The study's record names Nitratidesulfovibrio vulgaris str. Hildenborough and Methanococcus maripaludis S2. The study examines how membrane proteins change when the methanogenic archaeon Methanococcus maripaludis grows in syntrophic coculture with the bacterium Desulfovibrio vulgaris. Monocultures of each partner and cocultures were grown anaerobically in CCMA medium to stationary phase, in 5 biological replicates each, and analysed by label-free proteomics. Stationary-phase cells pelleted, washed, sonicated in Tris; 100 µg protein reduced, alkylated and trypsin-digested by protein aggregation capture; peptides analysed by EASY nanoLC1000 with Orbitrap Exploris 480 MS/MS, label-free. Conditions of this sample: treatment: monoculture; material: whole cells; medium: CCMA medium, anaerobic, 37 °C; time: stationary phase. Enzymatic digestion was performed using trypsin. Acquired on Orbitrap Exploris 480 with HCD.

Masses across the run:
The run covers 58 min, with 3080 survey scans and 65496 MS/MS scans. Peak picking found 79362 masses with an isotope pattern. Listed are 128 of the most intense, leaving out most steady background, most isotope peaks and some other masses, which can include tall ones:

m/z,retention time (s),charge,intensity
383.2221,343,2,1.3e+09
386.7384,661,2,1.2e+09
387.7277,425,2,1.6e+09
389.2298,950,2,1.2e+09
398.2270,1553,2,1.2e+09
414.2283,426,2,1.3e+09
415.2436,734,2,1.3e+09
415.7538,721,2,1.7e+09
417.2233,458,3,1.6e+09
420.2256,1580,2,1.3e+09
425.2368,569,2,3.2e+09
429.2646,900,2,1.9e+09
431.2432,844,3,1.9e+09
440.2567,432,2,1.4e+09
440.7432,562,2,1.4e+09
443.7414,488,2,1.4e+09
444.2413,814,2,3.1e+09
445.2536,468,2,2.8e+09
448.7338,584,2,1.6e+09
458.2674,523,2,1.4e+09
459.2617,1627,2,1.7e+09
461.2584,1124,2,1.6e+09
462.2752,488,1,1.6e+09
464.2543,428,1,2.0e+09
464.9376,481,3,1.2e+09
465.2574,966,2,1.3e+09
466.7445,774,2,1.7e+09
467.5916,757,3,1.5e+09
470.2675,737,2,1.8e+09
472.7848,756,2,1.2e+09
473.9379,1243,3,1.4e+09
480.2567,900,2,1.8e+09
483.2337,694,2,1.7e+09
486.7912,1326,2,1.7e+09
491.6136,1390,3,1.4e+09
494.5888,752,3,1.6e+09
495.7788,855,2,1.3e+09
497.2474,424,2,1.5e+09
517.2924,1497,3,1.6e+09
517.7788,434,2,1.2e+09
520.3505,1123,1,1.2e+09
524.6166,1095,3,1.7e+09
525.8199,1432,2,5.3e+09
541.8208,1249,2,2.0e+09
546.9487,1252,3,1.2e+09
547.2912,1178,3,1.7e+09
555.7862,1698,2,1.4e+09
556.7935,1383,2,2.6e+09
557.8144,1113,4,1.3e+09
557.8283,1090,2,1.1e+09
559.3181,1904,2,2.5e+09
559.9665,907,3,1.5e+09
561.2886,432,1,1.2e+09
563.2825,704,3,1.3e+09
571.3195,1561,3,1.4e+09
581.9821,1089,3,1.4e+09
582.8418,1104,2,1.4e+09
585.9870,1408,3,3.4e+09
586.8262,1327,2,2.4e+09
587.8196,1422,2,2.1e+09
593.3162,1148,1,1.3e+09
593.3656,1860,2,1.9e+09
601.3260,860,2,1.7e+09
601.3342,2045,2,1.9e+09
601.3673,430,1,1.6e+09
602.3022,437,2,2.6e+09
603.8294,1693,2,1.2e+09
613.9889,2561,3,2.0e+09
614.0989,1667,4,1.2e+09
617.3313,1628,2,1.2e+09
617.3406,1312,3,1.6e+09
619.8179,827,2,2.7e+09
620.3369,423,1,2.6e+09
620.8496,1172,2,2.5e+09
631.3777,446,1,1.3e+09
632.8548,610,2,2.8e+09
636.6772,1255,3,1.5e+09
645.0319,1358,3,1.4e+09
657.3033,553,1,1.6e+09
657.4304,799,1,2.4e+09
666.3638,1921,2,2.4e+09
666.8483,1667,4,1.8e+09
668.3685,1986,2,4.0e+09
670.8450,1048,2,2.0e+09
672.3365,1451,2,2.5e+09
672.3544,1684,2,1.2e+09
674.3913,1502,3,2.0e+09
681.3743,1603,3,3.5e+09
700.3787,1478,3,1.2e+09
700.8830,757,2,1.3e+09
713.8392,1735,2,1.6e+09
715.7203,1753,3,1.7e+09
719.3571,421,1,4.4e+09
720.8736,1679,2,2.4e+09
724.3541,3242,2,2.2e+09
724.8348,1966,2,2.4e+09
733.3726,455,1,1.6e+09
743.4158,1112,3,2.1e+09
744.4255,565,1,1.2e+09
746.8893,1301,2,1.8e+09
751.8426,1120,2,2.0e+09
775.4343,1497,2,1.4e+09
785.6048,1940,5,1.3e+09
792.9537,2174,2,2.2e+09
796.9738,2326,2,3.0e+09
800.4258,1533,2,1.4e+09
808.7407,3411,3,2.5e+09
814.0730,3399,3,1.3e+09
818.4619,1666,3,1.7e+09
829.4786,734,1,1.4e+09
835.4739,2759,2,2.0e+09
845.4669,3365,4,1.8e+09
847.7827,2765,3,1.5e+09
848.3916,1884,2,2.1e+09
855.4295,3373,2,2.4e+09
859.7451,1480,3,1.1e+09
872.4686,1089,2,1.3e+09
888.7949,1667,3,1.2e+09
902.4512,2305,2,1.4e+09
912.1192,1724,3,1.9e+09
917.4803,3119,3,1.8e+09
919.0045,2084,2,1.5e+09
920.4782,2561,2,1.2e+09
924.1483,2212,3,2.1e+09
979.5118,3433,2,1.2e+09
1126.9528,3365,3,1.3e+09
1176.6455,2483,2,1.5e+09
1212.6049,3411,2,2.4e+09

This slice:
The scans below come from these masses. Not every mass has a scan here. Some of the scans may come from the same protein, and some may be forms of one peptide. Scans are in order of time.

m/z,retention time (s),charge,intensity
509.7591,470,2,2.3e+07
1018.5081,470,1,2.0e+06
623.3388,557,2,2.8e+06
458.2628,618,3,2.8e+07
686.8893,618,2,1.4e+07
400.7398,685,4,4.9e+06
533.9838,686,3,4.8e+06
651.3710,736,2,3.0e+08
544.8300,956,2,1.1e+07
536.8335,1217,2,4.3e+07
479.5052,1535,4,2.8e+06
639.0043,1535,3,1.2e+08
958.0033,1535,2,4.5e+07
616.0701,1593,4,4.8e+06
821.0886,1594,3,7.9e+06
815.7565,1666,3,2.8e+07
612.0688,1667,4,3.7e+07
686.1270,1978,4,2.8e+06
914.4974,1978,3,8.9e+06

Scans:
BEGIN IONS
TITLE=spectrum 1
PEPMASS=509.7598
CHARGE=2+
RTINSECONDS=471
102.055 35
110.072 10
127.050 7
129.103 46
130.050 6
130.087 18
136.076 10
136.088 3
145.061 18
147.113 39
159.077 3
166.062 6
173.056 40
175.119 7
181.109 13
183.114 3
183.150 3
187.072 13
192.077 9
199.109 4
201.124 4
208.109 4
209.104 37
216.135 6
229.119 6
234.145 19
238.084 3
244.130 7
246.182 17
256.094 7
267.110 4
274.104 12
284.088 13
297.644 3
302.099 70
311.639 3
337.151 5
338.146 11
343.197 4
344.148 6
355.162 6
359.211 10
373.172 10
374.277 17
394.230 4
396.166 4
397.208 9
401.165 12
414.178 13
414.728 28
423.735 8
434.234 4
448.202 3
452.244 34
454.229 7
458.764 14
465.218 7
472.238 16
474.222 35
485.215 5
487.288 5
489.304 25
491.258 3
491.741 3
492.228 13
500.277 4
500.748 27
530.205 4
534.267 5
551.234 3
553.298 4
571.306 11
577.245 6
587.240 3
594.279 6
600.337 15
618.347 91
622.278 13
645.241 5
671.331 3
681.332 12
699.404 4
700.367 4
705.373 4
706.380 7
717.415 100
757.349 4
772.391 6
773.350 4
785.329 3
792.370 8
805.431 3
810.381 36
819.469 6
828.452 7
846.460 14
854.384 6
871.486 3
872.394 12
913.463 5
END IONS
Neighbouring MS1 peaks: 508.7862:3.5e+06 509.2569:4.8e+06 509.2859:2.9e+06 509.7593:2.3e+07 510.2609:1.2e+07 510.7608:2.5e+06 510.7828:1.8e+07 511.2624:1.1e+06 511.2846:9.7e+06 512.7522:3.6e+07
Potential peptides:
* DGEVEDKVK (high)
Protein: CDC48 cell division cycle protein family member (MMP0176, Q6M0U2)
Annotation:
m/z 717.415: y6
m/z 618.347: y5
m/z 302.099: b3
m/z 129.103: y1-H2O
m/z 173.056: b2
m/z 147.113: y1
m/z 102.055: immonium E
m/z 452.244: y8^2
m/z 414.728: y7-H2O^2
m/z 500.748: precursor-H2O^2
m/z 489.304: y4
m/z 130.087: y1-NH3
m/z 145.061: a2
m/z 246.182: y2
m/z 374.277: y3
m/z 472.238: internal VEDK
m/z 600.337: y5-H2O
m/z 846.460: y7
m/z 187.072: internal GE
m/z 284.088: b3-H2O
m/z 401.165: b4
m/z 274.104: a3
m/z 872.394: b8
m/z 373.172: a4
m/z 359.211: y6^2
m/z 423.735: y7^2
m/z 244.130: internal DK
m/z 828.452: y7-H2O
m/z 344.148: internal VED
m/z 854.384: b8-H2O
m/z 229.119: internal EV
m/z 216.135: internal DK-CO
m/z 645.241: b6
m/z 530.205: b5
m/z 699.404: y6-H2O
m/z 201.124: internal EV-CO
m/z 343.197: internal DKV
m/z 159.077: internal GE-CO

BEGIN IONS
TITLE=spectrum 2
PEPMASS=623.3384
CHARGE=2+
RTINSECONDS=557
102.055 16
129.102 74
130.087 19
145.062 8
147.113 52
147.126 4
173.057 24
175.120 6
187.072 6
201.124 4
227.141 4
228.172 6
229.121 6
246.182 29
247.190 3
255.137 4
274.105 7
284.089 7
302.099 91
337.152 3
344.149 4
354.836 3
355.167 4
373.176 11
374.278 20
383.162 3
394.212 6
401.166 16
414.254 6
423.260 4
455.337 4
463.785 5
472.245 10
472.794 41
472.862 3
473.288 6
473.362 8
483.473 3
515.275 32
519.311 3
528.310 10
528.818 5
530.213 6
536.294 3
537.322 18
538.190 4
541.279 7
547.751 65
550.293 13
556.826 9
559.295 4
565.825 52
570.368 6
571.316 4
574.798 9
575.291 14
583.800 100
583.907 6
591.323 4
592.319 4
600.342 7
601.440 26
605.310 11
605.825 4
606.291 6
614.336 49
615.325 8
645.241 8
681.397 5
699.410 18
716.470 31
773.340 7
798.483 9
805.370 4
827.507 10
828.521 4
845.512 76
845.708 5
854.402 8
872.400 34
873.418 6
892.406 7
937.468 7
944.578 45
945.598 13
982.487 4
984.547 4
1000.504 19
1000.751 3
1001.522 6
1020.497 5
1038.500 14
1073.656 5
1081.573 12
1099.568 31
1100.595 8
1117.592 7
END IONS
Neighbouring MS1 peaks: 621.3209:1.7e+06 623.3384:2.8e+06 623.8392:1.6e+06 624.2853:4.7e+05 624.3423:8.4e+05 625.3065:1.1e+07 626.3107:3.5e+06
Relative to scan 1, the neutral mass is about 227.16 Da heavier. The peaks in common include scan 1's b3, b4, b5, b6, b8, y1, y2 and y3. Moved by the same mass, divided by the ion's charge: that scan's y4 to 716.470 (y6 here), y5 to 845.512 (y7 here), y6 to 944.578 (y8 here), y6^2 to 472.794 (y8^2 here), y7^2 to 537.322 (y9^2 here).
Potential peptides:
* DGEVEDKVKVK (high)
Protein: CDC48 cell division cycle protein family member (MMP0176, Q6M0U2)
Annotation:
m/z 302.099: b3
m/z 845.512: y7
m/z 129.102: y1-H2O
m/z 147.113: y1
m/z 565.825: y10^2
m/z 614.336: precursor-H2O^2
m/z 944.578: y8
m/z 472.794: y8^2
m/z 872.400: b8
m/z 1099.568: b10
m/z 716.470: y6
m/z 246.182: y2
m/z 601.440: y5
m/z 173.057: b2
m/z 374.278: y3
m/z 1000.504: b9
m/z 130.087: y1-NH3
m/z 537.322: y9^2
m/z 102.055: immonium E
m/z 401.166: b4
m/z 550.293: b10^2
m/z 1081.573: b10-H2O
m/z 373.176: a4
m/z 528.310: y9-H2O^2
m/z 827.507: y7-H2O
m/z 472.245: internal VEDK
m/z 556.826: y10-H2O^2
m/z 645.241: b6
m/z 854.402: b8-H2O
m/z 145.062: a2
m/z 773.340: b7
m/z 284.089: b3-H2O
m/z 274.105: a3
m/z 541.279: b10-H2O^2
m/z 530.213: b5
m/z 187.072: internal GE
m/z 229.121: internal EV
m/z 228.172: y2-H2O
m/z 414.254: y7-H2O^2
m/z 463.785: y8-H2O^2
m/z 455.337: y4-H2O
m/z 344.149: internal VED
m/z 982.487: b9-H2O
m/z 201.124: internal EV-CO
m/z 423.260: y7^2
m/z 383.162: b4-H2O

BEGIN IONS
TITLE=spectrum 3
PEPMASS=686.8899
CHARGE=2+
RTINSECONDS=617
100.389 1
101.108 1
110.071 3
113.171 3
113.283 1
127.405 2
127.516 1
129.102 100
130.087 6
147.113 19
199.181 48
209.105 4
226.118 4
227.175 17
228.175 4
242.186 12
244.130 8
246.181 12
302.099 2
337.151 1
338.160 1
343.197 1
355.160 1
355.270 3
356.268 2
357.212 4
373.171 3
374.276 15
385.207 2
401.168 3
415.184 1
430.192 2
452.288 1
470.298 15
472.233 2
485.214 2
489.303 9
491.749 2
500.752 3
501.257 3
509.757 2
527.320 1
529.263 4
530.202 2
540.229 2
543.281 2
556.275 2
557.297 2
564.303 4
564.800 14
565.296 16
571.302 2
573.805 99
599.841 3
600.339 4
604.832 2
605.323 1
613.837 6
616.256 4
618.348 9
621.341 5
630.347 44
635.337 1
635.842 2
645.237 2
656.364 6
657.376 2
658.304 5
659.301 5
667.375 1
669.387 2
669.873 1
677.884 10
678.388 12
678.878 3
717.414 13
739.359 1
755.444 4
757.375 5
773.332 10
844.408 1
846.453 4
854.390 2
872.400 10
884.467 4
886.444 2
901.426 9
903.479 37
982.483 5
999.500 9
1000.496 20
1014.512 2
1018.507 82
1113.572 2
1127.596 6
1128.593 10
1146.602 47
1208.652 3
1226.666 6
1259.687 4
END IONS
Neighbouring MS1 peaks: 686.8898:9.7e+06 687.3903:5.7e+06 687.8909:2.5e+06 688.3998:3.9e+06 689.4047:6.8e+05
Relative to scan 1, this peptide measures about 354.26 Da heavier. The peaks in common include scan 1's y1, y2, y3, y4, y5, y6 and y7. Moved by the same mass: that scan's b2 to 527.320 (b5 here), b3 to 656.364 (b6 here), b5 to 884.467 (b8 here), b6 to 999.500 (b9 here), b8 to 1226.666 (b11 here).
Potential peptides:
* ILKDGEVEDKVK (high)
Protein: CDC48 cell division cycle protein family member (MMP0176, Q6M0U2)
Annotation:
m/z 129.102: y1-H2O
m/z 573.805: y10^2
m/z 1018.507: y9
m/z 199.181: a2
m/z 1146.602: y10
m/z 630.347: y11^2
m/z 903.479: y8
m/z 1000.496: y9-H2O
m/z 147.113: y1
m/z 227.175: b2
m/z 565.296: y10-NH3^2
m/z 470.298: b4
m/z 374.276: y3
m/z 564.800: y10-H2O^2
m/z 717.414: y6
m/z 242.186: internal LK
m/z 678.388: precursor-H2O^2 M+1
m/z 246.181: y2
m/z 677.884: precursor-H2O^2
m/z 1128.593: y10-H2O
m/z 618.348: y5
m/z 999.500: b9
m/z 489.303: y4
m/z 244.130: internal KD
m/z 1226.666: b11
m/z 130.087: y1-NH3
m/z 613.837: b11^2
m/z 656.364: b6
m/z 1127.596: b10
m/z 982.483: b9-NH3
m/z 621.341: y11-H2O^2
m/z 846.453: y7
m/z 1259.687: y11
m/z 884.467: b8
m/z 357.212: internal LKD
m/z 600.339: y5-H2O
m/z 564.303: b10^2
m/z 501.257: y9-H2O^2 M+1
m/z 500.752: y9-H2O^2
m/z 401.168: internal DGEV
m/z 1208.652: b11-H2O
m/z 355.270: b3
m/z 373.171: internal EDK
m/z 430.192: internal KDGE
m/z 302.099: internal DGE
m/z 509.757: y9^2
m/z 356.268: y3-H2O
m/z 604.832: b11-H2O^2
m/z 527.320: b5
m/z 452.288: b4-H2O
m/z 605.323: b11-NH3^2
m/z 355.160: internal EDK-H2O
m/z 101.108: immonium K
m/z 415.184: internal GEVE
m/z 343.197: internal DKV

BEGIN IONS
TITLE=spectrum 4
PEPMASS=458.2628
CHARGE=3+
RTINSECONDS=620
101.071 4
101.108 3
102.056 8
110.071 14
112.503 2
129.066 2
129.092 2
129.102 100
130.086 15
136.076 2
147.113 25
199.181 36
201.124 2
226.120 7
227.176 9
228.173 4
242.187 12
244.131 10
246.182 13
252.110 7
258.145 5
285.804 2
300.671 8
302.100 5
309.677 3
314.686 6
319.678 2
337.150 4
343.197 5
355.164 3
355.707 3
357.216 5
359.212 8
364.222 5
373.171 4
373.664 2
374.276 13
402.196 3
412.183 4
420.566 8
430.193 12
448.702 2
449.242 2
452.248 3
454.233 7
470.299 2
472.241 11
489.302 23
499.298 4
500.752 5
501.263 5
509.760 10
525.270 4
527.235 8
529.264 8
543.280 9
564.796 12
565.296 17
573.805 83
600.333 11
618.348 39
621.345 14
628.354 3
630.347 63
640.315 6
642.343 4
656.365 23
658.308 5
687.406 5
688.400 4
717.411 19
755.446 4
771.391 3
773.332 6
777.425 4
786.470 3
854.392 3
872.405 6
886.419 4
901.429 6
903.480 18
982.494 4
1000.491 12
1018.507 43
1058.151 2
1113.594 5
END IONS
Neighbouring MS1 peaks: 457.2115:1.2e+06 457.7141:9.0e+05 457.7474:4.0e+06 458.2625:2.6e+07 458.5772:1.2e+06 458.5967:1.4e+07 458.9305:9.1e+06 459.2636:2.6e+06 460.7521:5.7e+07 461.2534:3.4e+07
Same neutral mass as scan 3, at another charge and at about the same time. The peaks in common include that scan's y4, y5, y6, y8, y9, y9^2, y10^2 and y11^2.
Potential peptides:
* ILKDGEVEDKVK (high)
Protein: CDC48 cell division cycle protein family member (MMP0176, Q6M0U2)
Annotation:
m/z 129.102: y1-H2O
m/z 573.805: y10^2
m/z 630.347: y11^2
m/z 1018.507: y9
m/z 618.348: y5
m/z 199.181: a2
m/z 147.113: y1
m/z 656.365: b6
m/z 489.302: y4
m/z 717.411: y6
m/z 903.480: y8
m/z 565.296: y10-NH3^2
m/z 130.086: y1-NH3
m/z 621.345: y11-H2O^2
m/z 374.276: y3
m/z 246.182: y2
m/z 1000.491: y9-H2O
m/z 242.187: internal LK
m/z 564.796: y10-H2O^2
m/z 430.193: internal KDGE
m/z 472.241: internal VEDK
m/z 600.333: y5-H2O
m/z 244.131: internal KD
m/z 509.760: y9^2
m/z 227.176: b2
m/z 102.056: immonium E
m/z 420.566: y11^3
m/z 359.212: y6^2
m/z 300.671: y5-H2O^2
m/z 302.100: internal DGE
m/z 357.216: internal LKD
m/z 500.752: y9-H2O^2
m/z 343.197: internal DKV
m/z 228.173: y2-H2O
m/z 373.171: internal EDK
m/z 355.164: internal EDK-H2O
m/z 452.248: y8^2
m/z 101.108: immonium K
m/z 309.677: y5^2
m/z 470.299: b4
m/z 319.678: b6-H2O^2

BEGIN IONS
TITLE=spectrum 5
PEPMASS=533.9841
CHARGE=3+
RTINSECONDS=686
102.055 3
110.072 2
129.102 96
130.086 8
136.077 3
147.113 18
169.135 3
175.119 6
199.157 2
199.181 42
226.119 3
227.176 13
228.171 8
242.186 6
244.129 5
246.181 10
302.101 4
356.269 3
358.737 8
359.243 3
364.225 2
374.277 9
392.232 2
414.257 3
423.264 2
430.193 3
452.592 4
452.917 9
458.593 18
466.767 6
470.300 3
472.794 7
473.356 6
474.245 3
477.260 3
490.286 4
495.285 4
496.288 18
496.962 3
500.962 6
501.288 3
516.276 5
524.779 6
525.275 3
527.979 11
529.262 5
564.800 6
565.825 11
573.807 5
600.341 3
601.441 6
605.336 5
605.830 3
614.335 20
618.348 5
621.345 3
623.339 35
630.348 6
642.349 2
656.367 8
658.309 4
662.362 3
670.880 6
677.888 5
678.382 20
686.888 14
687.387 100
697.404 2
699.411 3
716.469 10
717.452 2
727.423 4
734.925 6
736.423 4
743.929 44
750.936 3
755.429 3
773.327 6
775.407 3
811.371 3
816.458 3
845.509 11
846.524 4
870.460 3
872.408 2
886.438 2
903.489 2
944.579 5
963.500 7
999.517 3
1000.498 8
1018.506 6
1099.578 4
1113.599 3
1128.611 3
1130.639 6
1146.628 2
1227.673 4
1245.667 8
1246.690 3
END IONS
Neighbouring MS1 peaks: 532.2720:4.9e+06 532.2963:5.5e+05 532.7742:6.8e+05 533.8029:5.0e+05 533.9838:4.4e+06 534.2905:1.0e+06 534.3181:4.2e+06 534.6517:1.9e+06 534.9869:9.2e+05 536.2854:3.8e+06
Relative to scan 4, this peptide measures about 227.16 Da heavier. The peaks in common include scan 4's b2, b4, b6, y1, y2 and y3. Moved by the same mass, divided by the ion's charge: that scan's y4 to 716.469 (y6 here), y5 to 845.509 (y7 here), y5^2 to 423.264 (y7^2 here), y6 to 944.579 (y8 here), y6^2 to 472.794 (y8^2 here).
Potential peptides:
* ILKDGEVEDKVKVK (high)
Protein: CDC48 cell division cycle protein family member (MMP0176, Q6M0U2)
Annotation:
m/z 687.387: y12^2
m/z 129.102: y1-H2O
m/z 743.929: y13^2
m/z 199.181: a2
m/z 623.339: y11^2
m/z 614.335: y11-H2O^2
m/z 678.382: y12-H2O^2
m/z 458.593: y12^3
m/z 496.288: y13^3
m/z 147.113: y1
m/z 227.176: b2
m/z 845.509: y7
m/z 565.825: y10^2
m/z 527.979: precursor-H2O^3
m/z 246.181: y2
m/z 716.469: y6
m/z 374.277: y3
m/z 228.171: y2-H2O
m/z 358.737: y6^2
m/z 1245.667: y11
m/z 656.367: b6
m/z 130.086: y1-NH3
m/z 472.794: y8^2
m/z 601.441: y5
m/z 242.186: internal LK
m/z 734.925: y13-H2O^2
m/z 1130.639: y10
m/z 244.129: internal KD
m/z 944.579: y8
m/z 677.888: b12^2
m/z 302.101: internal DGE
m/z 1227.673: y11-H2O
m/z 727.423: b13^2
m/z 169.135: b3-H2O^2
m/z 430.193: internal KDGE
m/z 102.055: immonium E
m/z 356.269: y3-H2O
m/z 470.300: b4
m/z 755.429: b7
m/z 414.257: y7-H2O^2
m/z 423.264: y7^2

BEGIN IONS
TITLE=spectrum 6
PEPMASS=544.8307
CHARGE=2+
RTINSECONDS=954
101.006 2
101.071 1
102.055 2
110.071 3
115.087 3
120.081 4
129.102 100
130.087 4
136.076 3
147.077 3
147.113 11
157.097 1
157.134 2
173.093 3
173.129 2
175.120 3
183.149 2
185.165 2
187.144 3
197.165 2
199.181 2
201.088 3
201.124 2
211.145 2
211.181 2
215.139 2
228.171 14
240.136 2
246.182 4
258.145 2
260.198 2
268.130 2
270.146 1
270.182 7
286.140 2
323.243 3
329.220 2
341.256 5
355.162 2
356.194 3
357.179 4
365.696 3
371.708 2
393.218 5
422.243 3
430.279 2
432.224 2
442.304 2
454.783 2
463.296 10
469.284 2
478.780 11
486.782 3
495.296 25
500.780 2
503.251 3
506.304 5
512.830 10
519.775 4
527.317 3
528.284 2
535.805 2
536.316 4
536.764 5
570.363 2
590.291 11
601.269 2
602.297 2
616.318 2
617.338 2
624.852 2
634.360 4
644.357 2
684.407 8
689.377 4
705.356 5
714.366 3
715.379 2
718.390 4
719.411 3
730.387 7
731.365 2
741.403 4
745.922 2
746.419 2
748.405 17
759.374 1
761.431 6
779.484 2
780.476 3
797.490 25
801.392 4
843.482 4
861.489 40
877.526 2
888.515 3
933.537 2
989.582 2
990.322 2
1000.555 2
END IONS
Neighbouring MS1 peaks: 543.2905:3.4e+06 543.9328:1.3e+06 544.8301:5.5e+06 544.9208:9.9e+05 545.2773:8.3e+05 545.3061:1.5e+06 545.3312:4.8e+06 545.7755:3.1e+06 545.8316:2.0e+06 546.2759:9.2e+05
Potential peptides:
* VKLNQLM(+15.99)VK (high)
Protein: CDC48 cell division cycle protein family member (MMP0176, Q6M0U2)
Annotation:
m/z 129.102: y1-H2O
m/z 861.489: y7
m/z 495.296: y8^2
m/z 797.490: y7-CH4SO
m/z 748.405: y6
m/z 228.171: b2
m/z 147.113: y1
m/z 463.296: y8-CH4SO^2
m/z 512.830: precursor-CH4SO^2
m/z 684.407: y6-CH4SO
m/z 341.256: b3
m/z 393.218: y3
m/z 506.304: y4
m/z 130.087: y1-NH3
m/z 634.360: y5
m/z 843.482: b7
m/z 246.182: y2
m/z 536.316: precursor-NH3^2
m/z 486.782: y8-NH3^2
m/z 422.243: b7^2
m/z 356.194: internal LNQ
m/z 323.243: b3-H2O
m/z 989.582: y8
m/z 211.145: b2-NH3
m/z 617.338: y5-NH3
m/z 570.363: y5-CH4SO
m/z 442.304: y4-CH4SO
m/z 329.220: y3-CH4SO
m/z 779.484: b7-CH4SO
m/z 101.071: immonium Q

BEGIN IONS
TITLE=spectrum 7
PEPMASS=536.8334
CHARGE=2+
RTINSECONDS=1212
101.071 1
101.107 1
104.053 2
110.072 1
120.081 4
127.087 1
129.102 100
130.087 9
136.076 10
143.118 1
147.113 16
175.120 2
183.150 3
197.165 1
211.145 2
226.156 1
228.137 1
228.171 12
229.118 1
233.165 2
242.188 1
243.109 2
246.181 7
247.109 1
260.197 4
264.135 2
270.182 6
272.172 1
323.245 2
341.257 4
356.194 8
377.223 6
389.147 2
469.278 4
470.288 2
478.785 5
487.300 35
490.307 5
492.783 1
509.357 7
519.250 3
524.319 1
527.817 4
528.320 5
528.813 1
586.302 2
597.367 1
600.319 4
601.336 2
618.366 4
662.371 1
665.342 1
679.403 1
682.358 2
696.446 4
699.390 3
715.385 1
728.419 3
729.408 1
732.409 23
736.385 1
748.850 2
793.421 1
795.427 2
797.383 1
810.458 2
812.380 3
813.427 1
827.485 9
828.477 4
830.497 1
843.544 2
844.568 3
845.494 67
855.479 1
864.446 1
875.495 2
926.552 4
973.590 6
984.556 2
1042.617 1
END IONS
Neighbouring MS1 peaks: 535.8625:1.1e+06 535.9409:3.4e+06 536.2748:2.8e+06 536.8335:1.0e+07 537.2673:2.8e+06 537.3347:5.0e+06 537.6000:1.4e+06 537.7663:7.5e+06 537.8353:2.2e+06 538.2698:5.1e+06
Against scan 6, the neutral mass is about 15.99 Da lighter. Recurring here: that scan's b2, b3, y1 and y2. Shifted by that mass: that scan's b7 to 827.485, y3 to 377.223, y4 to 490.307, y5 to 618.366, y6 to 732.409.
Potential peptides:
* VKLNQLMVK (high)
Protein: CDC48 cell division cycle protein family member (MMP0176, Q6M0U2)
Annotation:
m/z 129.102: y1-H2O
m/z 845.494: y7
m/z 487.300: y8^2
m/z 732.409: y6
m/z 147.113: y1
m/z 228.171: b2
m/z 130.087: y1-NH3
m/z 827.485: b7
m/z 356.194: internal LNQ
m/z 246.181: y2
m/z 377.223: y3
m/z 973.590: y8
m/z 490.307: y4
m/z 478.785: y8-NH3^2
m/z 528.320: precursor-NH3^2
m/z 469.278: internal LNQL
m/z 341.257: b3
m/z 618.366: y5
m/z 696.446: b6
m/z 926.552: b8
m/z 243.109: internal NQ
m/z 104.053: immonium M
m/z 601.336: y5-NH3
m/z 211.145: b2-NH3
m/z 810.458: b7-NH3
m/z 323.245: b3-H2O
m/z 715.385: y6-NH3
m/z 101.071: immonium Q
m/z 228.137: internal LN
m/z 101.107: immonium K
m/z 242.188: internal KL

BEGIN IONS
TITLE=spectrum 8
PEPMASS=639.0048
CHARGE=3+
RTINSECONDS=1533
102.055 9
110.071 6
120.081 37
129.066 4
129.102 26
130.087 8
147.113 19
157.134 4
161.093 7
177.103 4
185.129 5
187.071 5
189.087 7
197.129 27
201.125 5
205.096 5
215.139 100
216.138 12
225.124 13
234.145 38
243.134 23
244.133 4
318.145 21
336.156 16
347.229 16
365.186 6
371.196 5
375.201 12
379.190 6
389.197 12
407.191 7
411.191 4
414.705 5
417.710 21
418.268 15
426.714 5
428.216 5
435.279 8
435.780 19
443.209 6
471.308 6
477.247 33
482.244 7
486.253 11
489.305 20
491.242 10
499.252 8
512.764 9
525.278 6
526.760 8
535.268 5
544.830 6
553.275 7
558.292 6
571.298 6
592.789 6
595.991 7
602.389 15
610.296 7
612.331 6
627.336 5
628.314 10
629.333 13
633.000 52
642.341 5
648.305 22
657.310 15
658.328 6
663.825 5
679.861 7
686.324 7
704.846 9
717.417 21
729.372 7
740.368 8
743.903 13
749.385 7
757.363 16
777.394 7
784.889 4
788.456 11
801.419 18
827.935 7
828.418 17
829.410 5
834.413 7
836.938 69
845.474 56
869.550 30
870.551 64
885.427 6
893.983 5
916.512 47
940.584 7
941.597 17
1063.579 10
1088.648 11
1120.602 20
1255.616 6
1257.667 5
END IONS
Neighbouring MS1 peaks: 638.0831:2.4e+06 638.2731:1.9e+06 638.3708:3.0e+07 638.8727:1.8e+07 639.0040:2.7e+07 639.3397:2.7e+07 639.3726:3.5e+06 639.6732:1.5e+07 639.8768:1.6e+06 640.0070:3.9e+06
Potential peptides:
* ELADKTHGFAGADLAALSK (high)
Protein: CDC48 cell division cycle protein family member (MMP0176, Q6M0U2)
Annotation:
m/z 215.139: a2
m/z 836.938: y17^2
m/z 845.474: y9
m/z 633.000: precursor-H2O^3
m/z 916.512: y10
m/z 234.145: y2
m/z 120.081: immonium F
m/z 129.102: y1-H2O
m/z 243.134: b2
m/z 648.305: b13-H2O^2
m/z 717.417: y7
m/z 417.710: b8-H2O^2
m/z 489.305: y5
m/z 1120.602: y12
m/z 147.113: y1
m/z 801.419: y16^2
m/z 828.418: y17-NH3^2
m/z 347.229: y3
m/z 602.389: y6
m/z 418.268: y4
m/z 657.310: b13^2
m/z 629.333: y13^2
m/z 225.124: b2-H2O
m/z 743.903: y15^2
m/z 389.197: b7-H2O^2
m/z 788.456: y8
m/z 491.242: b9-H2O^2
m/z 1063.579: y11
m/z 102.055: a1
m/z 704.846: b14-H2O^2
m/z 526.760: b10-H2O^2
m/z 740.368: b15-H2O^2
m/z 130.087: y1-NH3
m/z 679.861: y14^2
m/z 595.991: y18^3
m/z 834.413: b8-H2O
m/z 777.394: b7-H2O
m/z 827.935: y17-H2O^2
m/z 110.071: immonium H
m/z 558.292: y17^3
m/z 371.196: internal ADLA
m/z 205.096: internal GF
m/z 187.071: internal AD
m/z 185.129: internal LA
m/z 426.714: b8^2
m/z 1257.667: y13
m/z 201.125: y4-NH3^2
m/z 784.889: b16^2
m/z 411.191: b4-H2O
m/z 129.066: internal AG
m/z 177.103: internal GF-CO
m/z 157.134: internal LA-CO

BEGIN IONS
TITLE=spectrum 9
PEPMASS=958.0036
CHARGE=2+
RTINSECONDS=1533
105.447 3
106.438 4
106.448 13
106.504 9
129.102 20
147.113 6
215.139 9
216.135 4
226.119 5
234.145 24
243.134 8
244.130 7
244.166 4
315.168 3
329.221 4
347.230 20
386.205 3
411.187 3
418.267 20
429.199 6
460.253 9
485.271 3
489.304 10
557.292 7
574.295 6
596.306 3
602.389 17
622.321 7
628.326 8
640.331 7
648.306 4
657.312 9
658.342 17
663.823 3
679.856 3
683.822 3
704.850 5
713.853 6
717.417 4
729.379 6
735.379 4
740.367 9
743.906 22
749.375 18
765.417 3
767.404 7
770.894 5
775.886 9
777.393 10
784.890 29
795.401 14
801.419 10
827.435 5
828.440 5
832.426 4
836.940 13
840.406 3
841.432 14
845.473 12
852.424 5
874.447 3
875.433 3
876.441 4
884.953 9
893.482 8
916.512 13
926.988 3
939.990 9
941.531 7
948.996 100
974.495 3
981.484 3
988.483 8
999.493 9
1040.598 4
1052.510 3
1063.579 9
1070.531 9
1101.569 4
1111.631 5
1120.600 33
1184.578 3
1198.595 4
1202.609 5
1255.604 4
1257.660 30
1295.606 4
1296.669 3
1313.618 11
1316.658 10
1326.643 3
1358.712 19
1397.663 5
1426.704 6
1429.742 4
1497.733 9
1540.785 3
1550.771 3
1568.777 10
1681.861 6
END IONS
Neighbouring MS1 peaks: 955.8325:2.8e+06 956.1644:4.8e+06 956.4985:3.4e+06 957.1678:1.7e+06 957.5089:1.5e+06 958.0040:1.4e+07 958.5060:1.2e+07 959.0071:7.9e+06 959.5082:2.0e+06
Same neutral mass as scan 8, in a different charge state and at about the same time. Recurring here: scan 8's y10, y11, y12, y13, y14^2, y15^2, y16^2 and y17^2.
Potential peptides:
* ELADKTHGFAGADLAALSK (high)
Protein: CDC48 cell division cycle protein family member (MMP0176, Q6M0U2)
Annotation:
m/z 948.996: precursor-H2O^2
m/z 1120.600: y12
m/z 1257.660: y13
m/z 784.890: b16^2
m/z 234.145: y2
m/z 743.906: y15^2
m/z 418.267: y4
m/z 347.230: y3
m/z 129.102: y1-H2O
m/z 1358.712: y14
m/z 749.375: b15^2
m/z 602.389: y6
m/z 658.342: b6
m/z 795.401: b7
m/z 841.432: b17^2
m/z 836.940: y17^2
m/z 916.512: y10
m/z 845.473: y9
m/z 1313.618: b13
m/z 801.419: y16^2
m/z 489.304: y5
m/z 1568.777: b16
m/z 777.393: b7-H2O
m/z 740.367: b15-H2O^2
m/z 1070.531: b10
m/z 657.312: b13^2
m/z 999.493: b9
m/z 215.139: a2
m/z 775.886: b16-H2O^2
m/z 884.953: b18^2
m/z 1063.579: y11
m/z 1497.733: b15
m/z 243.134: b2
m/z 893.482: y18^2
m/z 244.130: internal DK
m/z 767.404: a7
m/z 557.292: b5
m/z 640.331: b6-H2O
m/z 1681.861: b17
m/z 713.853: b14^2
m/z 429.199: b4
m/z 147.113: y1
m/z 1426.704: b14
m/z 704.850: b14-H2O^2
m/z 852.424: b8
m/z 828.440: y9-NH3
m/z 216.135: y2-H2O
m/z 832.426: b17-H2O^2
m/z 717.417: y7
m/z 876.441: b18-NH3^2
m/z 1295.606: b13-H2O
m/z 648.306: b13-H2O^2
m/z 1198.595: b12
m/z 329.221: y3-H2O
m/z 411.187: b4-H2O
m/z 981.484: b9-H2O
m/z 1550.771: b16-H2O
m/z 315.168: internal ADK
m/z 679.856: y14^2
m/z 1052.510: b10-H2O
Apparently also in the isolation window: VKFEDNAAVIVTPEGTPK [z=2] - y2 244.166, y7 729.379, b8 875.433, y9 941.531, b9 974.495, y10 1040.598, y11 1111.631, y15 1540.785

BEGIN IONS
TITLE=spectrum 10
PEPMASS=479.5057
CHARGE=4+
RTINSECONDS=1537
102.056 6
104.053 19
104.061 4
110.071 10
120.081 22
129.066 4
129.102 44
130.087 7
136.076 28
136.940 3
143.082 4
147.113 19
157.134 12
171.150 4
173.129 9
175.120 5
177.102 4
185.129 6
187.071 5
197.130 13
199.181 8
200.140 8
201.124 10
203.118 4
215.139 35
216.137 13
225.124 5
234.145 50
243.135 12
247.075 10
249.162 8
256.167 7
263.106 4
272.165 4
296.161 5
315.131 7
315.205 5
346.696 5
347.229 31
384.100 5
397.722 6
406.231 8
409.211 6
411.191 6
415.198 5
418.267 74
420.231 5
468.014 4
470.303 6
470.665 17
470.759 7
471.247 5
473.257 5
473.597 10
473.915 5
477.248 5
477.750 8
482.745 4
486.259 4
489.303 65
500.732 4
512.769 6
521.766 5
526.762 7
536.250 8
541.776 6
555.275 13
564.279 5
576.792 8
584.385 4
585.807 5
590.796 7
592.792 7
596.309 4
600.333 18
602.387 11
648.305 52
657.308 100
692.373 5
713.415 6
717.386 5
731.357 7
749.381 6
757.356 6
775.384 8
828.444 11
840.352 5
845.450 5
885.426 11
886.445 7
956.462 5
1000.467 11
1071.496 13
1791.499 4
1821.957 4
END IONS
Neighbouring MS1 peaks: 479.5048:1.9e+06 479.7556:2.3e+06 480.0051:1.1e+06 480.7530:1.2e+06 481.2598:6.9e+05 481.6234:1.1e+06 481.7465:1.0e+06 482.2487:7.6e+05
Same neutral mass as scan 9, at another charge and at about the same time. The peaks in common include scan 9's b2, b13^2, y1, y2, y3, y4, y5 and y6.
Potential peptides:
* ELADKTHGFAGADLAALSK (fairly high)
Protein: CDC48 cell division cycle protein family member (MMP0176, Q6M0U2)
Annotation:
m/z 657.308: b13^2
m/z 418.267: y4
m/z 489.303: y5
m/z 648.305: b13-H2O^2
m/z 234.145: y2
m/z 129.102: y1-H2O
m/z 215.139: a2
m/z 347.229: y3
m/z 120.081: immonium F
m/z 147.113: y1
m/z 216.137: y2-H2O
m/z 555.275: b11-H2O^2
m/z 157.134: internal LA-CO
m/z 243.135: b2
m/z 828.444: y9-NH3
m/z 602.387: y6
m/z 201.124: y4-NH3^2
m/z 110.071: immonium H
m/z 256.167: internal LAA
m/z 315.131: internal AGAD
m/z 526.762: b10-H2O^2
m/z 130.087: y1-NH3
m/z 590.796: b12-H2O^2
m/z 102.056: a1
m/z 185.129: internal LA
m/z 411.191: b4-H2O
m/z 225.124: b2-H2O
m/z 296.161: b3-H2O
m/z 564.279: b11^2
m/z 187.071: internal AD
m/z 129.066: internal AG
m/z 143.082: internal AA

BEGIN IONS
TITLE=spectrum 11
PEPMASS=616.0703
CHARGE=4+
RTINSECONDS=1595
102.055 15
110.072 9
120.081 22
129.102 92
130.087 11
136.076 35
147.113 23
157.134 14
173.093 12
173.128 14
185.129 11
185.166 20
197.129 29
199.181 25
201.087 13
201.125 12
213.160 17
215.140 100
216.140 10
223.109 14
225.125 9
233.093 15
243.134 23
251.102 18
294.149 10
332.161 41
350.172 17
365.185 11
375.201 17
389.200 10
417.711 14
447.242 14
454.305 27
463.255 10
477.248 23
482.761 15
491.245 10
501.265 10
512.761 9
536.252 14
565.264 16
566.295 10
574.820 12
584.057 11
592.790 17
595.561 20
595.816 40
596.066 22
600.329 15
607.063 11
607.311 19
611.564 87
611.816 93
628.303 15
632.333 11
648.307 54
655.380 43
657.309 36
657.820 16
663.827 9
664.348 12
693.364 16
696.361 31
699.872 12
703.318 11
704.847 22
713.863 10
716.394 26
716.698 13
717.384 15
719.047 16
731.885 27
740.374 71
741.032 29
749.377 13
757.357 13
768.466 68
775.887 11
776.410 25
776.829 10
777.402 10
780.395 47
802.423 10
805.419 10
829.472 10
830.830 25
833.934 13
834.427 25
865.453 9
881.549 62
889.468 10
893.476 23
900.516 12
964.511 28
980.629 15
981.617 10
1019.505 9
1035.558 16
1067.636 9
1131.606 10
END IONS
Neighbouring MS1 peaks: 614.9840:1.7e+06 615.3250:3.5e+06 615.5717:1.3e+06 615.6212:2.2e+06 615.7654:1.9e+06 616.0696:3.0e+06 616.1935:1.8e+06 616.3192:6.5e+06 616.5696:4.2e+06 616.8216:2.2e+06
Against scan 10, this peptide measures about 546.26 Da heavier. Shared peaks include scan 10's b2, b13^2 and y1. Moved by the same mass: scan 10's y2 to 780.395 (y7 here), y3 to 893.476 (y8 here), y4 to 964.511 (y9 here), y5 to 1035.558 (y10 here).
Potential peptides:
* ELADKTHGFAGADLAALSKEAAM(+15.99)K (high)
Protein: CDC48 cell division cycle protein family member (MMP0176, Q6M0U2)
Annotation:
m/z 215.140: a2
m/z 611.816: precursor-NH3^4
m/z 129.102: y1-H2O
m/z 611.564: precursor-H2O^4
m/z 740.374: y22^3
m/z 648.307: b13-H2O^2
m/z 780.395: y7
m/z 657.309: b13^2
m/z 696.361: y14^2
m/z 964.511: y9
m/z 731.885: y15^2
m/z 716.394: y7-CH4SO
m/z 834.427: b8-H2O
m/z 243.134: b2
m/z 147.113: y1
m/z 893.476: y8
m/z 704.847: b14-H2O^2
m/z 120.081: immonium F
m/z 1035.558: y10
m/z 693.364: y6
m/z 565.264: y5
m/z 102.055: a1
m/z 482.761: y9^2
m/z 447.242: y8^2
m/z 173.128: internal LS-CO
m/z 417.711: b8-H2O^2
m/z 157.134: internal LA-CO
m/z 201.087: internal EA
m/z 833.934: y17^2
m/z 749.377: b15^2
m/z 716.698: y21^3
m/z 900.516: y9-CH4SO
m/z 173.093: internal EA-CO
m/z 201.125: internal LS
m/z 574.820: y11^2
m/z 130.087: y1-NH3
m/z 632.333: y12^2
m/z 365.185: y3
m/z 775.887: b16-H2O^2
m/z 185.129: internal LA
m/z 294.149: y2
m/z 1131.606: y11-NH3
m/z 713.863: b14^2
m/z 777.402: b7-H2O
m/z 491.245: b9-H2O^2
m/z 389.200: b7-H2O^2
m/z 501.265: y5-CH4SO
m/z 805.419: y16^2
m/z 225.125: b2-H2O
m/z 110.072: immonium H

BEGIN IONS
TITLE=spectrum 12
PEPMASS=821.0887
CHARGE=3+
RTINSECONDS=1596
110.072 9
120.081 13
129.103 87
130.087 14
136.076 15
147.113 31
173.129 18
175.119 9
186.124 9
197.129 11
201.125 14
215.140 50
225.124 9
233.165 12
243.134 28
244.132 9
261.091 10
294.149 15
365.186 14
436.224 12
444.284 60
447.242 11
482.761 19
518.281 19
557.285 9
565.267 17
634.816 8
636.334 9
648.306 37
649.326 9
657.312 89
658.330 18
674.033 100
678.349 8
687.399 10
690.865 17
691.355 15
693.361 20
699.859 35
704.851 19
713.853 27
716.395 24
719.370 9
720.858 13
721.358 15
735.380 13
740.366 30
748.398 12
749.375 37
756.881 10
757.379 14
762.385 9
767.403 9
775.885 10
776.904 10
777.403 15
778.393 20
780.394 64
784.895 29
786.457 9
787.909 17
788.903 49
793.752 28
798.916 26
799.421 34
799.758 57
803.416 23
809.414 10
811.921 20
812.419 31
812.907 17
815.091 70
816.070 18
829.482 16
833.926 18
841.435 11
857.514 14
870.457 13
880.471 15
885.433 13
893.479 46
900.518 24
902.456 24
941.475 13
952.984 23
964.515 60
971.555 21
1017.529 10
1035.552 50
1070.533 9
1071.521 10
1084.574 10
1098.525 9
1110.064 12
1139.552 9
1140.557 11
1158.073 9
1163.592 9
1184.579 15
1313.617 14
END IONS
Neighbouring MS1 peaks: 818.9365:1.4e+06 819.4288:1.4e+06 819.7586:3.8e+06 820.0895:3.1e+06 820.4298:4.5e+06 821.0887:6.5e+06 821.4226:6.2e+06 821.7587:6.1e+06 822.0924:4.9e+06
Same neutral mass as scan 11, at another charge and at about the same time. Recurring here: that scan's y6, y7, y8, y8^2, y9, y9^2, y10 and y17^2.
Potential peptides:
* ELADKTHGFAGADLAALSKEAAM(+15.99)K (high)
Protein: CDC48 cell division cycle protein family member (MMP0176, Q6M0U2)
Annotation:
m/z 657.312: b13^2
m/z 129.103: y1-H2O
m/z 815.091: precursor-H2O^3
m/z 780.394: y7
m/z 964.515: y9
m/z 799.758: precursor-CH4SO^3
m/z 215.140: a2
m/z 1035.552: y10
m/z 893.479: y8
m/z 648.306: b13-H2O^2
m/z 749.375: b15^2
m/z 147.113: y1
m/z 740.366: b15-H2O^2
m/z 784.895: b16^2
m/z 243.134: b2
m/z 713.853: b14^2
m/z 900.518: y9-CH4SO
m/z 716.395: y7-CH4SO
m/z 902.456: y18^2
m/z 952.984: y19^2
m/z 971.555: y10-CH4SO
m/z 693.361: y6
m/z 704.851: b14-H2O^2
m/z 482.761: y9^2
m/z 518.281: y10^2
m/z 833.926: y17^2
m/z 173.129: internal LS-CO
m/z 565.267: y5
m/z 829.482: y8-CH4SO
m/z 294.149: y2
m/z 365.186: y3
m/z 130.087: y1-NH3
m/z 1313.617: b13
m/z 201.125: internal LS
m/z 870.457: y18-CH4SO^2
m/z 120.081: immonium F
m/z 1110.064: y22^2
m/z 436.224: y4
m/z 447.242: y8^2
m/z 841.435: b17^2
m/z 775.885: b16-H2O^2
m/z 762.385: y7-H2O
m/z 1158.073: b23^2
m/z 1070.533: b10
m/z 244.132: internal DK
m/z 225.124: b2-H2O
m/z 110.072: immonium H

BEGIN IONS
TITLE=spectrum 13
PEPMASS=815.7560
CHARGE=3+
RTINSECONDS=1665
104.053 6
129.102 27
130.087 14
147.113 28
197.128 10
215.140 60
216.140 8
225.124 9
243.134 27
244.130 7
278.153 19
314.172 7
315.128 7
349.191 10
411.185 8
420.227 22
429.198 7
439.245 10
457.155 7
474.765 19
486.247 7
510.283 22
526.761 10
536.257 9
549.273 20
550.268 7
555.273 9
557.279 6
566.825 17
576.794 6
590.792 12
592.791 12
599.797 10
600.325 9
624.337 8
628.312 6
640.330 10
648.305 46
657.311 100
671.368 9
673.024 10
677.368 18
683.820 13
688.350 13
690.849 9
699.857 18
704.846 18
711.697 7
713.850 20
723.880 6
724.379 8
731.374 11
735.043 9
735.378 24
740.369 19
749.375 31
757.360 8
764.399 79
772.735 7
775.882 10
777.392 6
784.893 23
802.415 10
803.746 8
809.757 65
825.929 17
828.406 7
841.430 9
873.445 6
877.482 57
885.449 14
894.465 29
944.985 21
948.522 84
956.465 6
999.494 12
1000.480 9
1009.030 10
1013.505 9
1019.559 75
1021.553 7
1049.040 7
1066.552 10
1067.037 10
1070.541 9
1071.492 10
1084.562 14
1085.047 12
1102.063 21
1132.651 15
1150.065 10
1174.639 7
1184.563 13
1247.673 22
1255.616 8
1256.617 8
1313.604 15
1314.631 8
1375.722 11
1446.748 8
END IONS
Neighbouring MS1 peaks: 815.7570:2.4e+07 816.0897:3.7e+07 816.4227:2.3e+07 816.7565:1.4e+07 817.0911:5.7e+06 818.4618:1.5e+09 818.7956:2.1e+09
Against scan 12, the neutral mass is about 16.00 Da lighter. Shared peaks include that scan's b10, b13, b13^2, b14^2, b15^2, b16^2, b17^2 and y1. Moved by the same mass, divided by the ion's charge: scan 12's b23^2 to 1150.065, y2 to 278.153, y3 to 349.191, y4 to 420.227, y5 to 549.273.
Potential peptides:
* ELADKTHGFAGADLAALSKEAAMK (high)
Protein: CDC48 cell division cycle protein family member (MMP0176, Q6M0U2)
Annotation:
m/z 657.311: b13^2
m/z 948.522: y9
m/z 764.399: y7
m/z 1019.559: y10
m/z 809.757: precursor-H2O^3
m/z 215.140: a2
m/z 877.482: y8
m/z 648.305: b13-H2O^2
m/z 749.375: b15^2
m/z 894.465: y18^2
m/z 147.113: y1
m/z 129.102: y1-H2O
m/z 243.134: b2
m/z 784.893: b16^2
m/z 420.227: y4
m/z 510.283: y10^2
m/z 1247.673: y12
m/z 944.985: y19^2
m/z 1102.063: y22^2
m/z 713.850: b14^2
m/z 549.273: y5
m/z 474.765: y9^2
m/z 740.369: b15-H2O^2
m/z 278.153: y2
m/z 677.368: y6
m/z 704.846: b14-H2O^2
m/z 566.825: y11^2
m/z 825.929: y17^2
m/z 1313.604: b13
m/z 1132.651: y11
m/z 130.087: y1-NH3
m/z 885.449: y18-H2O^2
m/z 1084.562: b22^2
m/z 590.792: b12-H2O^2
m/z 999.494: b9
m/z 1375.722: y14
m/z 775.882: b16-H2O^2
m/z 1066.552: y21^2
m/z 1150.065: b23^2
m/z 599.797: b12^2
m/z 439.245: y8^2
m/z 349.191: y3
m/z 526.761: b10-H2O^2
m/z 640.330: b6-H2O
m/z 1009.030: y20^2
m/z 1013.505: b20^2
m/z 555.273: b11-H2O^2
m/z 1070.541: b10
m/z 735.043: y22^3
m/z 841.430: b17^2
m/z 225.124: b2-H2O
m/z 411.185: b4-H2O
m/z 724.379: y15^2 M+1
m/z 1446.748: y15
m/z 624.337: y12^2
m/z 429.198: b4
m/z 244.130: internal DK
m/z 315.128: internal AGAD
m/z 314.172: b3
m/z 1049.040: b21^2
m/z 723.880: y15^2
m/z 104.053: immonium M
m/z 777.392: b7-H2O

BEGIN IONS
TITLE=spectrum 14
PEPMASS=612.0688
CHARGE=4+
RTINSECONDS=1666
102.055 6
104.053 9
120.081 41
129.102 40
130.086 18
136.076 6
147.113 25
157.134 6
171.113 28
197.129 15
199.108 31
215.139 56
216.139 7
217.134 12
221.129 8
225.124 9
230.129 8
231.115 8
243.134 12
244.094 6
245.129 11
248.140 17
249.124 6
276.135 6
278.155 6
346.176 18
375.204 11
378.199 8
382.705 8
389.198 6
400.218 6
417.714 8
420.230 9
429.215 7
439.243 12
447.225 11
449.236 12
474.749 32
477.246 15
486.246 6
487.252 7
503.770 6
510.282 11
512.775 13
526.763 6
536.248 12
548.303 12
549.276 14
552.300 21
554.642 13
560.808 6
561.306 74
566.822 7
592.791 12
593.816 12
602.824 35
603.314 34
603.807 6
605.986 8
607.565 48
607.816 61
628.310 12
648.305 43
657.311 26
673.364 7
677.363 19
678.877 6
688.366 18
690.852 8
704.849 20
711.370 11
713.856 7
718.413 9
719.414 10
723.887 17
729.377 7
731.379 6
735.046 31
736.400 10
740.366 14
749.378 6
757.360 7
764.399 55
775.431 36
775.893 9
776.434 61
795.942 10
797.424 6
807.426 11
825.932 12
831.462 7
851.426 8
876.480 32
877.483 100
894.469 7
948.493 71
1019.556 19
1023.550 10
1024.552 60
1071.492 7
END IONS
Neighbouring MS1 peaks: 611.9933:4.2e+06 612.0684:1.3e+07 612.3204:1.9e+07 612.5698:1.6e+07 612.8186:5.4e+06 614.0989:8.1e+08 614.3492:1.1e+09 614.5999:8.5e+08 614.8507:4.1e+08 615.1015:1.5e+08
Same neutral mass as scan 13, in a different charge state and at about the same time. Recurring here: that scan's y8^2, y10, y10^2, y11^2, y15^2, y17^2, y18^2 and y22^3.
Potential peptides:
* ELADKTHGFAGADLAALSKEAAMK (high)
Protein: CDC48 cell division cycle protein family member (MMP0176, Q6M0U2)
Annotation:
m/z 877.483: y8
m/z 607.816: precursor-NH3^4
m/z 215.139: a2
m/z 764.399: y7
m/z 607.565: precursor-H2O^4
m/z 648.305: b13-H2O^2
m/z 120.081: immonium F
m/z 129.102: y1-H2O
m/z 735.046: y22^3
m/z 657.311: b13^2
m/z 147.113: y1
m/z 704.849: b14-H2O^2
m/z 1019.556: y10
m/z 677.363: y6
m/z 688.366: y14^2
m/z 130.086: y1-NH3
m/z 723.887: y15^2
m/z 549.276: y5
m/z 740.366: b15-H2O^2
m/z 439.243: y8^2
m/z 825.932: y17^2
m/z 243.134: b2
m/z 510.282: y10^2
m/z 711.370: y21^3
m/z 775.893: b16-H2O^2
m/z 104.053: immonium M
m/z 420.230: y4
m/z 225.124: b2-H2O
m/z 417.714: b8-H2O^2
m/z 382.705: y7^2
m/z 894.469: y18^2
m/z 713.856: b14^2
m/z 566.822: y11^2
m/z 797.424: y16^2
m/z 389.198: b7-H2O^2
m/z 749.378: b15^2
m/z 102.055: a1
m/z 526.763: b10-H2O^2
m/z 244.094: internal GAD
m/z 278.155: y2
m/z 400.218: internal KEAA
m/z 276.135: internal GFA

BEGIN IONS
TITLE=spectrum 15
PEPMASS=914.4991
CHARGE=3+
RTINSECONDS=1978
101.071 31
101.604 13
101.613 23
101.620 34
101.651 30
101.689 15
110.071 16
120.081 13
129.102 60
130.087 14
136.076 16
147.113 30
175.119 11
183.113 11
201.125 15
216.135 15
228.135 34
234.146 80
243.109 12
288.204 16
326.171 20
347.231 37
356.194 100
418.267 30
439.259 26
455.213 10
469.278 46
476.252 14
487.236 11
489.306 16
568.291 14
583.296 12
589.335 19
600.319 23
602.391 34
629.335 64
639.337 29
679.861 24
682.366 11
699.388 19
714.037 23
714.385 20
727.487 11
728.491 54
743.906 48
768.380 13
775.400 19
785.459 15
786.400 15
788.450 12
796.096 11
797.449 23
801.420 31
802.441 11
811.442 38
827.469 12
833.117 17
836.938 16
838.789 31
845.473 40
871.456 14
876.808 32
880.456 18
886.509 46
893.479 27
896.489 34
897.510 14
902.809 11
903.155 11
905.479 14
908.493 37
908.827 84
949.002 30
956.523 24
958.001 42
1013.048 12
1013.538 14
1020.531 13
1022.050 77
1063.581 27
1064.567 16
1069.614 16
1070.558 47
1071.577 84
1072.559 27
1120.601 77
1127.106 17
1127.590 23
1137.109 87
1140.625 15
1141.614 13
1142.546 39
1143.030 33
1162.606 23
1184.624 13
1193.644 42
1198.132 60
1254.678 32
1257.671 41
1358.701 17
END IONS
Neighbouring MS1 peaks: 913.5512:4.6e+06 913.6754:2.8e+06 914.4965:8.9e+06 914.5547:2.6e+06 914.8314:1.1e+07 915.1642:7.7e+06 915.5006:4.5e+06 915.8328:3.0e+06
Against scan 10, the neutral mass is about 826.48 Da heavier. Recurring here: that scan's y1, y2, y3, y4, y5 and y6. Shifted by that mass, divided by the ion's charge: scan 10's b2 to 1069.614 (b9 here), b13^2 to 1070.558 (b20^2 here).
Potential peptides:
* LNQLMVKELADKTHGFAGADLAALSK (high)
Protein: CDC48 cell division cycle protein family member (MMP0176, Q6M0U2)
Annotation:
m/z 356.194: b3
m/z 1137.109: y22^2
m/z 908.827: precursor-NH3^3
m/z 1071.577: y21^2
m/z 234.146: y2
m/z 1022.050: y20^2
m/z 1120.601: y12
m/z 629.335: y13^2
m/z 1198.132: b23^2
m/z 129.102: y1-H2O
m/z 743.906: y15^2
m/z 1070.558: b20^2
m/z 469.278: b4
m/z 1193.644: y23^2
m/z 958.001: y19^2
m/z 1257.671: y13
m/z 845.473: y9
m/z 811.442: b14^2
m/z 347.231: y3
m/z 908.493: precursor-H2O^3
m/z 228.135: b2
m/z 602.391: y6
m/z 1254.678: b24^2
m/z 101.071: immonium Q
m/z 838.789: y24^3
m/z 801.420: y16^2
m/z 147.113: y1
m/z 418.267: y4
m/z 949.002: b17^2
m/z 1063.581: y11
m/z 893.479: y18^2
m/z 956.523: b8
m/z 679.861: y14^2
m/z 1162.606: b22^2
m/z 600.319: b5
m/z 699.388: b6
m/z 1127.106: b21^2
m/z 1358.701: y14
m/z 1069.614: b9
m/z 836.938: y17^2
m/z 489.306: y5
m/z 110.071: immonium H
m/z 201.125: y4-NH3^2
m/z 216.135: y2-H2O
m/z 130.087: y1-NH3
m/z 1013.538: y20-NH3^2
m/z 120.081: immonium F
m/z 1184.624: y23-H2O^2
m/z 583.296: b5-NH3
m/z 243.109: internal NQ
m/z 788.450: y8
m/z 1013.048: b19^2
m/z 487.236: internal NQLM
m/z 802.441: b14-H2O^2
m/z 796.096: y23^3
m/z 682.366: b6-NH3

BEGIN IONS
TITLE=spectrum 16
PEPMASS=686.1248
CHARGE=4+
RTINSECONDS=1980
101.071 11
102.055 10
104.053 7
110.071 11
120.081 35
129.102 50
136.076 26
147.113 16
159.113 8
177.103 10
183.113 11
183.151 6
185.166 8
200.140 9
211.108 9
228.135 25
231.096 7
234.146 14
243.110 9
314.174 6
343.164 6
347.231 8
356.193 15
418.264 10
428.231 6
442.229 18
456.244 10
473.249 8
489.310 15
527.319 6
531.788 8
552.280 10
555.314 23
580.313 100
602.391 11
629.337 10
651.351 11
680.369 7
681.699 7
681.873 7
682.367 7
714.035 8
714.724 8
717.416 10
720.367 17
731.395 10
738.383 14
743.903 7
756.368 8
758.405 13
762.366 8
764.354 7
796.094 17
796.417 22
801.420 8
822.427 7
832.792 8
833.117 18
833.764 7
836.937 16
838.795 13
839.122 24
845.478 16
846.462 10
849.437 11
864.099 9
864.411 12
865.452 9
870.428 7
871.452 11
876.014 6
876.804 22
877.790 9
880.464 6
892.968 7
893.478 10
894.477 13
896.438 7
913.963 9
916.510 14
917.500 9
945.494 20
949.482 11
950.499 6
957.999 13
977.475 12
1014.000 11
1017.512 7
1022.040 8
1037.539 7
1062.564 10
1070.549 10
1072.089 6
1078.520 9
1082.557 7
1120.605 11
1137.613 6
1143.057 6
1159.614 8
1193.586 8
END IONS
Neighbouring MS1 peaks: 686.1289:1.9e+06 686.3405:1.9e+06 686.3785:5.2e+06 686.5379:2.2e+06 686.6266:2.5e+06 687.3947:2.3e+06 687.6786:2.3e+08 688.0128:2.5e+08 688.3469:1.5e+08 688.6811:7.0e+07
The same neutral mass as scan 15, in a different charge state and at about the same time. The peaks in common include scan 15's y15^2, y16^2, y17^2, y18^2, y19^2, y20^2, y23^3 and y24^3.
Potential peptides:
* LNQLMVKELADKTHGFAGADLAALSK (high)
Protein: CDC48 cell division cycle protein family member (MMP0176, Q6M0U2)
Annotation:
m/z 129.102: y1-H2O
m/z 120.081: immonium F
m/z 228.135: b2
m/z 839.122: y24^3 M+1
m/z 876.804: y25^3
m/z 796.094: y23^3
m/z 147.113: y1
m/z 836.937: y17^2
m/z 845.478: y9
m/z 356.193: b3
m/z 489.310: y5
m/z 916.510: y10
m/z 234.146: y2
m/z 838.795: y24^3
m/z 957.999: y19^2
m/z 758.405: y22^3
m/z 1120.605: y12
m/z 101.071: immonium Q
m/z 110.071: immonium H
m/z 602.391: y6
m/z 949.482: y19-NH3^2
m/z 629.337: y13^2
m/z 717.416: y7
m/z 1070.549: b20^2
m/z 418.264: y4
m/z 893.478: y18^2
m/z 102.055: immonium E
m/z 1062.564: y21-H2O^2
m/z 211.108: b2-NH3
m/z 200.140: a2
m/z 801.420: y16^2
m/z 1022.040: y20^2
m/z 714.724: y21^3
m/z 714.035: b20^3
m/z 347.231: y3
m/z 104.053: immonium M
m/z 681.699: y20^3
m/z 743.903: y15^2
m/z 682.367: b6-NH3
m/z 681.873: precursor-NH3^4
m/z 314.174: internal ELA

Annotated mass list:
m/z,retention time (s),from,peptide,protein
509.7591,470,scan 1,DGEVEDKVK,CDC48 cell division cycle protein family member (Q6M0U2)
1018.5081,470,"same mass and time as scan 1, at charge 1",DGEVEDKVK,CDC48 cell division cycle protein family member (Q6M0U2)
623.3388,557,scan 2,DGEVEDKVKVK,CDC48 cell division cycle protein family member (Q6M0U2)
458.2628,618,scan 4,ILKDGEVEDKVK,CDC48 cell division cycle protein family member (Q6M0U2)
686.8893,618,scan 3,ILKDGEVEDKVK,CDC48 cell division cycle protein family member (Q6M0U2)
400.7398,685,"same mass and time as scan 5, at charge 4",ILKDGEVEDKVKVK,CDC48 cell division cycle protein family member (Q6M0U2)
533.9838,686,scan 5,ILKDGEVEDKVKVK,CDC48 cell division cycle protein family member (Q6M0U2)
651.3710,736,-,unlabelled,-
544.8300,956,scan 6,VKLNQLM(+15.99)VK,CDC48 cell division cycle protein family member (Q6M0U2)
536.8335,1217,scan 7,VKLNQLMVK,CDC48 cell division cycle protein family member (Q6M0U2)
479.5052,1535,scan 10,ELADKTHGFAGADLAALSK,CDC48 cell division cycle protein family member (Q6M0U2)
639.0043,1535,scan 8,ELADKTHGFAGADLAALSK,CDC48 cell division cycle protein family member (Q6M0U2)
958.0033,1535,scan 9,ELADKTHGFAGADLAALSK,CDC48 cell division cycle protein family member (Q6M0U2)
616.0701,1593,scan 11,ELADKTHGFAGADLAALSKEAAM(+15.99)K,CDC48 cell division cycle protein family member (Q6M0U2)
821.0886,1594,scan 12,ELADKTHGFAGADLAALSKEAAM(+15.99)K,CDC48 cell division cycle protein family member (Q6M0U2)
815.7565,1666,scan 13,ELADKTHGFAGADLAALSKEAAMK,CDC48 cell division cycle protein family member (Q6M0U2)
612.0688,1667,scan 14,ELADKTHGFAGADLAALSKEAAMK,CDC48 cell division cycle protein family member (Q6M0U2)
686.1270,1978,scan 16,LNQLMVKELADKTHGFAGADLAALSK,CDC48 cell division cycle protein family member (Q6M0U2)
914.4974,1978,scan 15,LNQLMVKELADKTHGFAGADLAALSK,CDC48 cell division cycle protein family member (Q6M0U2)

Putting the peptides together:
- Scans 1, 2, 3, 4, 5, 6, 7, 8, 9, 10, 11, 12, 13, 14, 15 and 16: 8 peptides of CDC48 cell division cycle protein family member (MMP0176, Q6M0U2). These scans cover residues 407-451 of its 788 residues.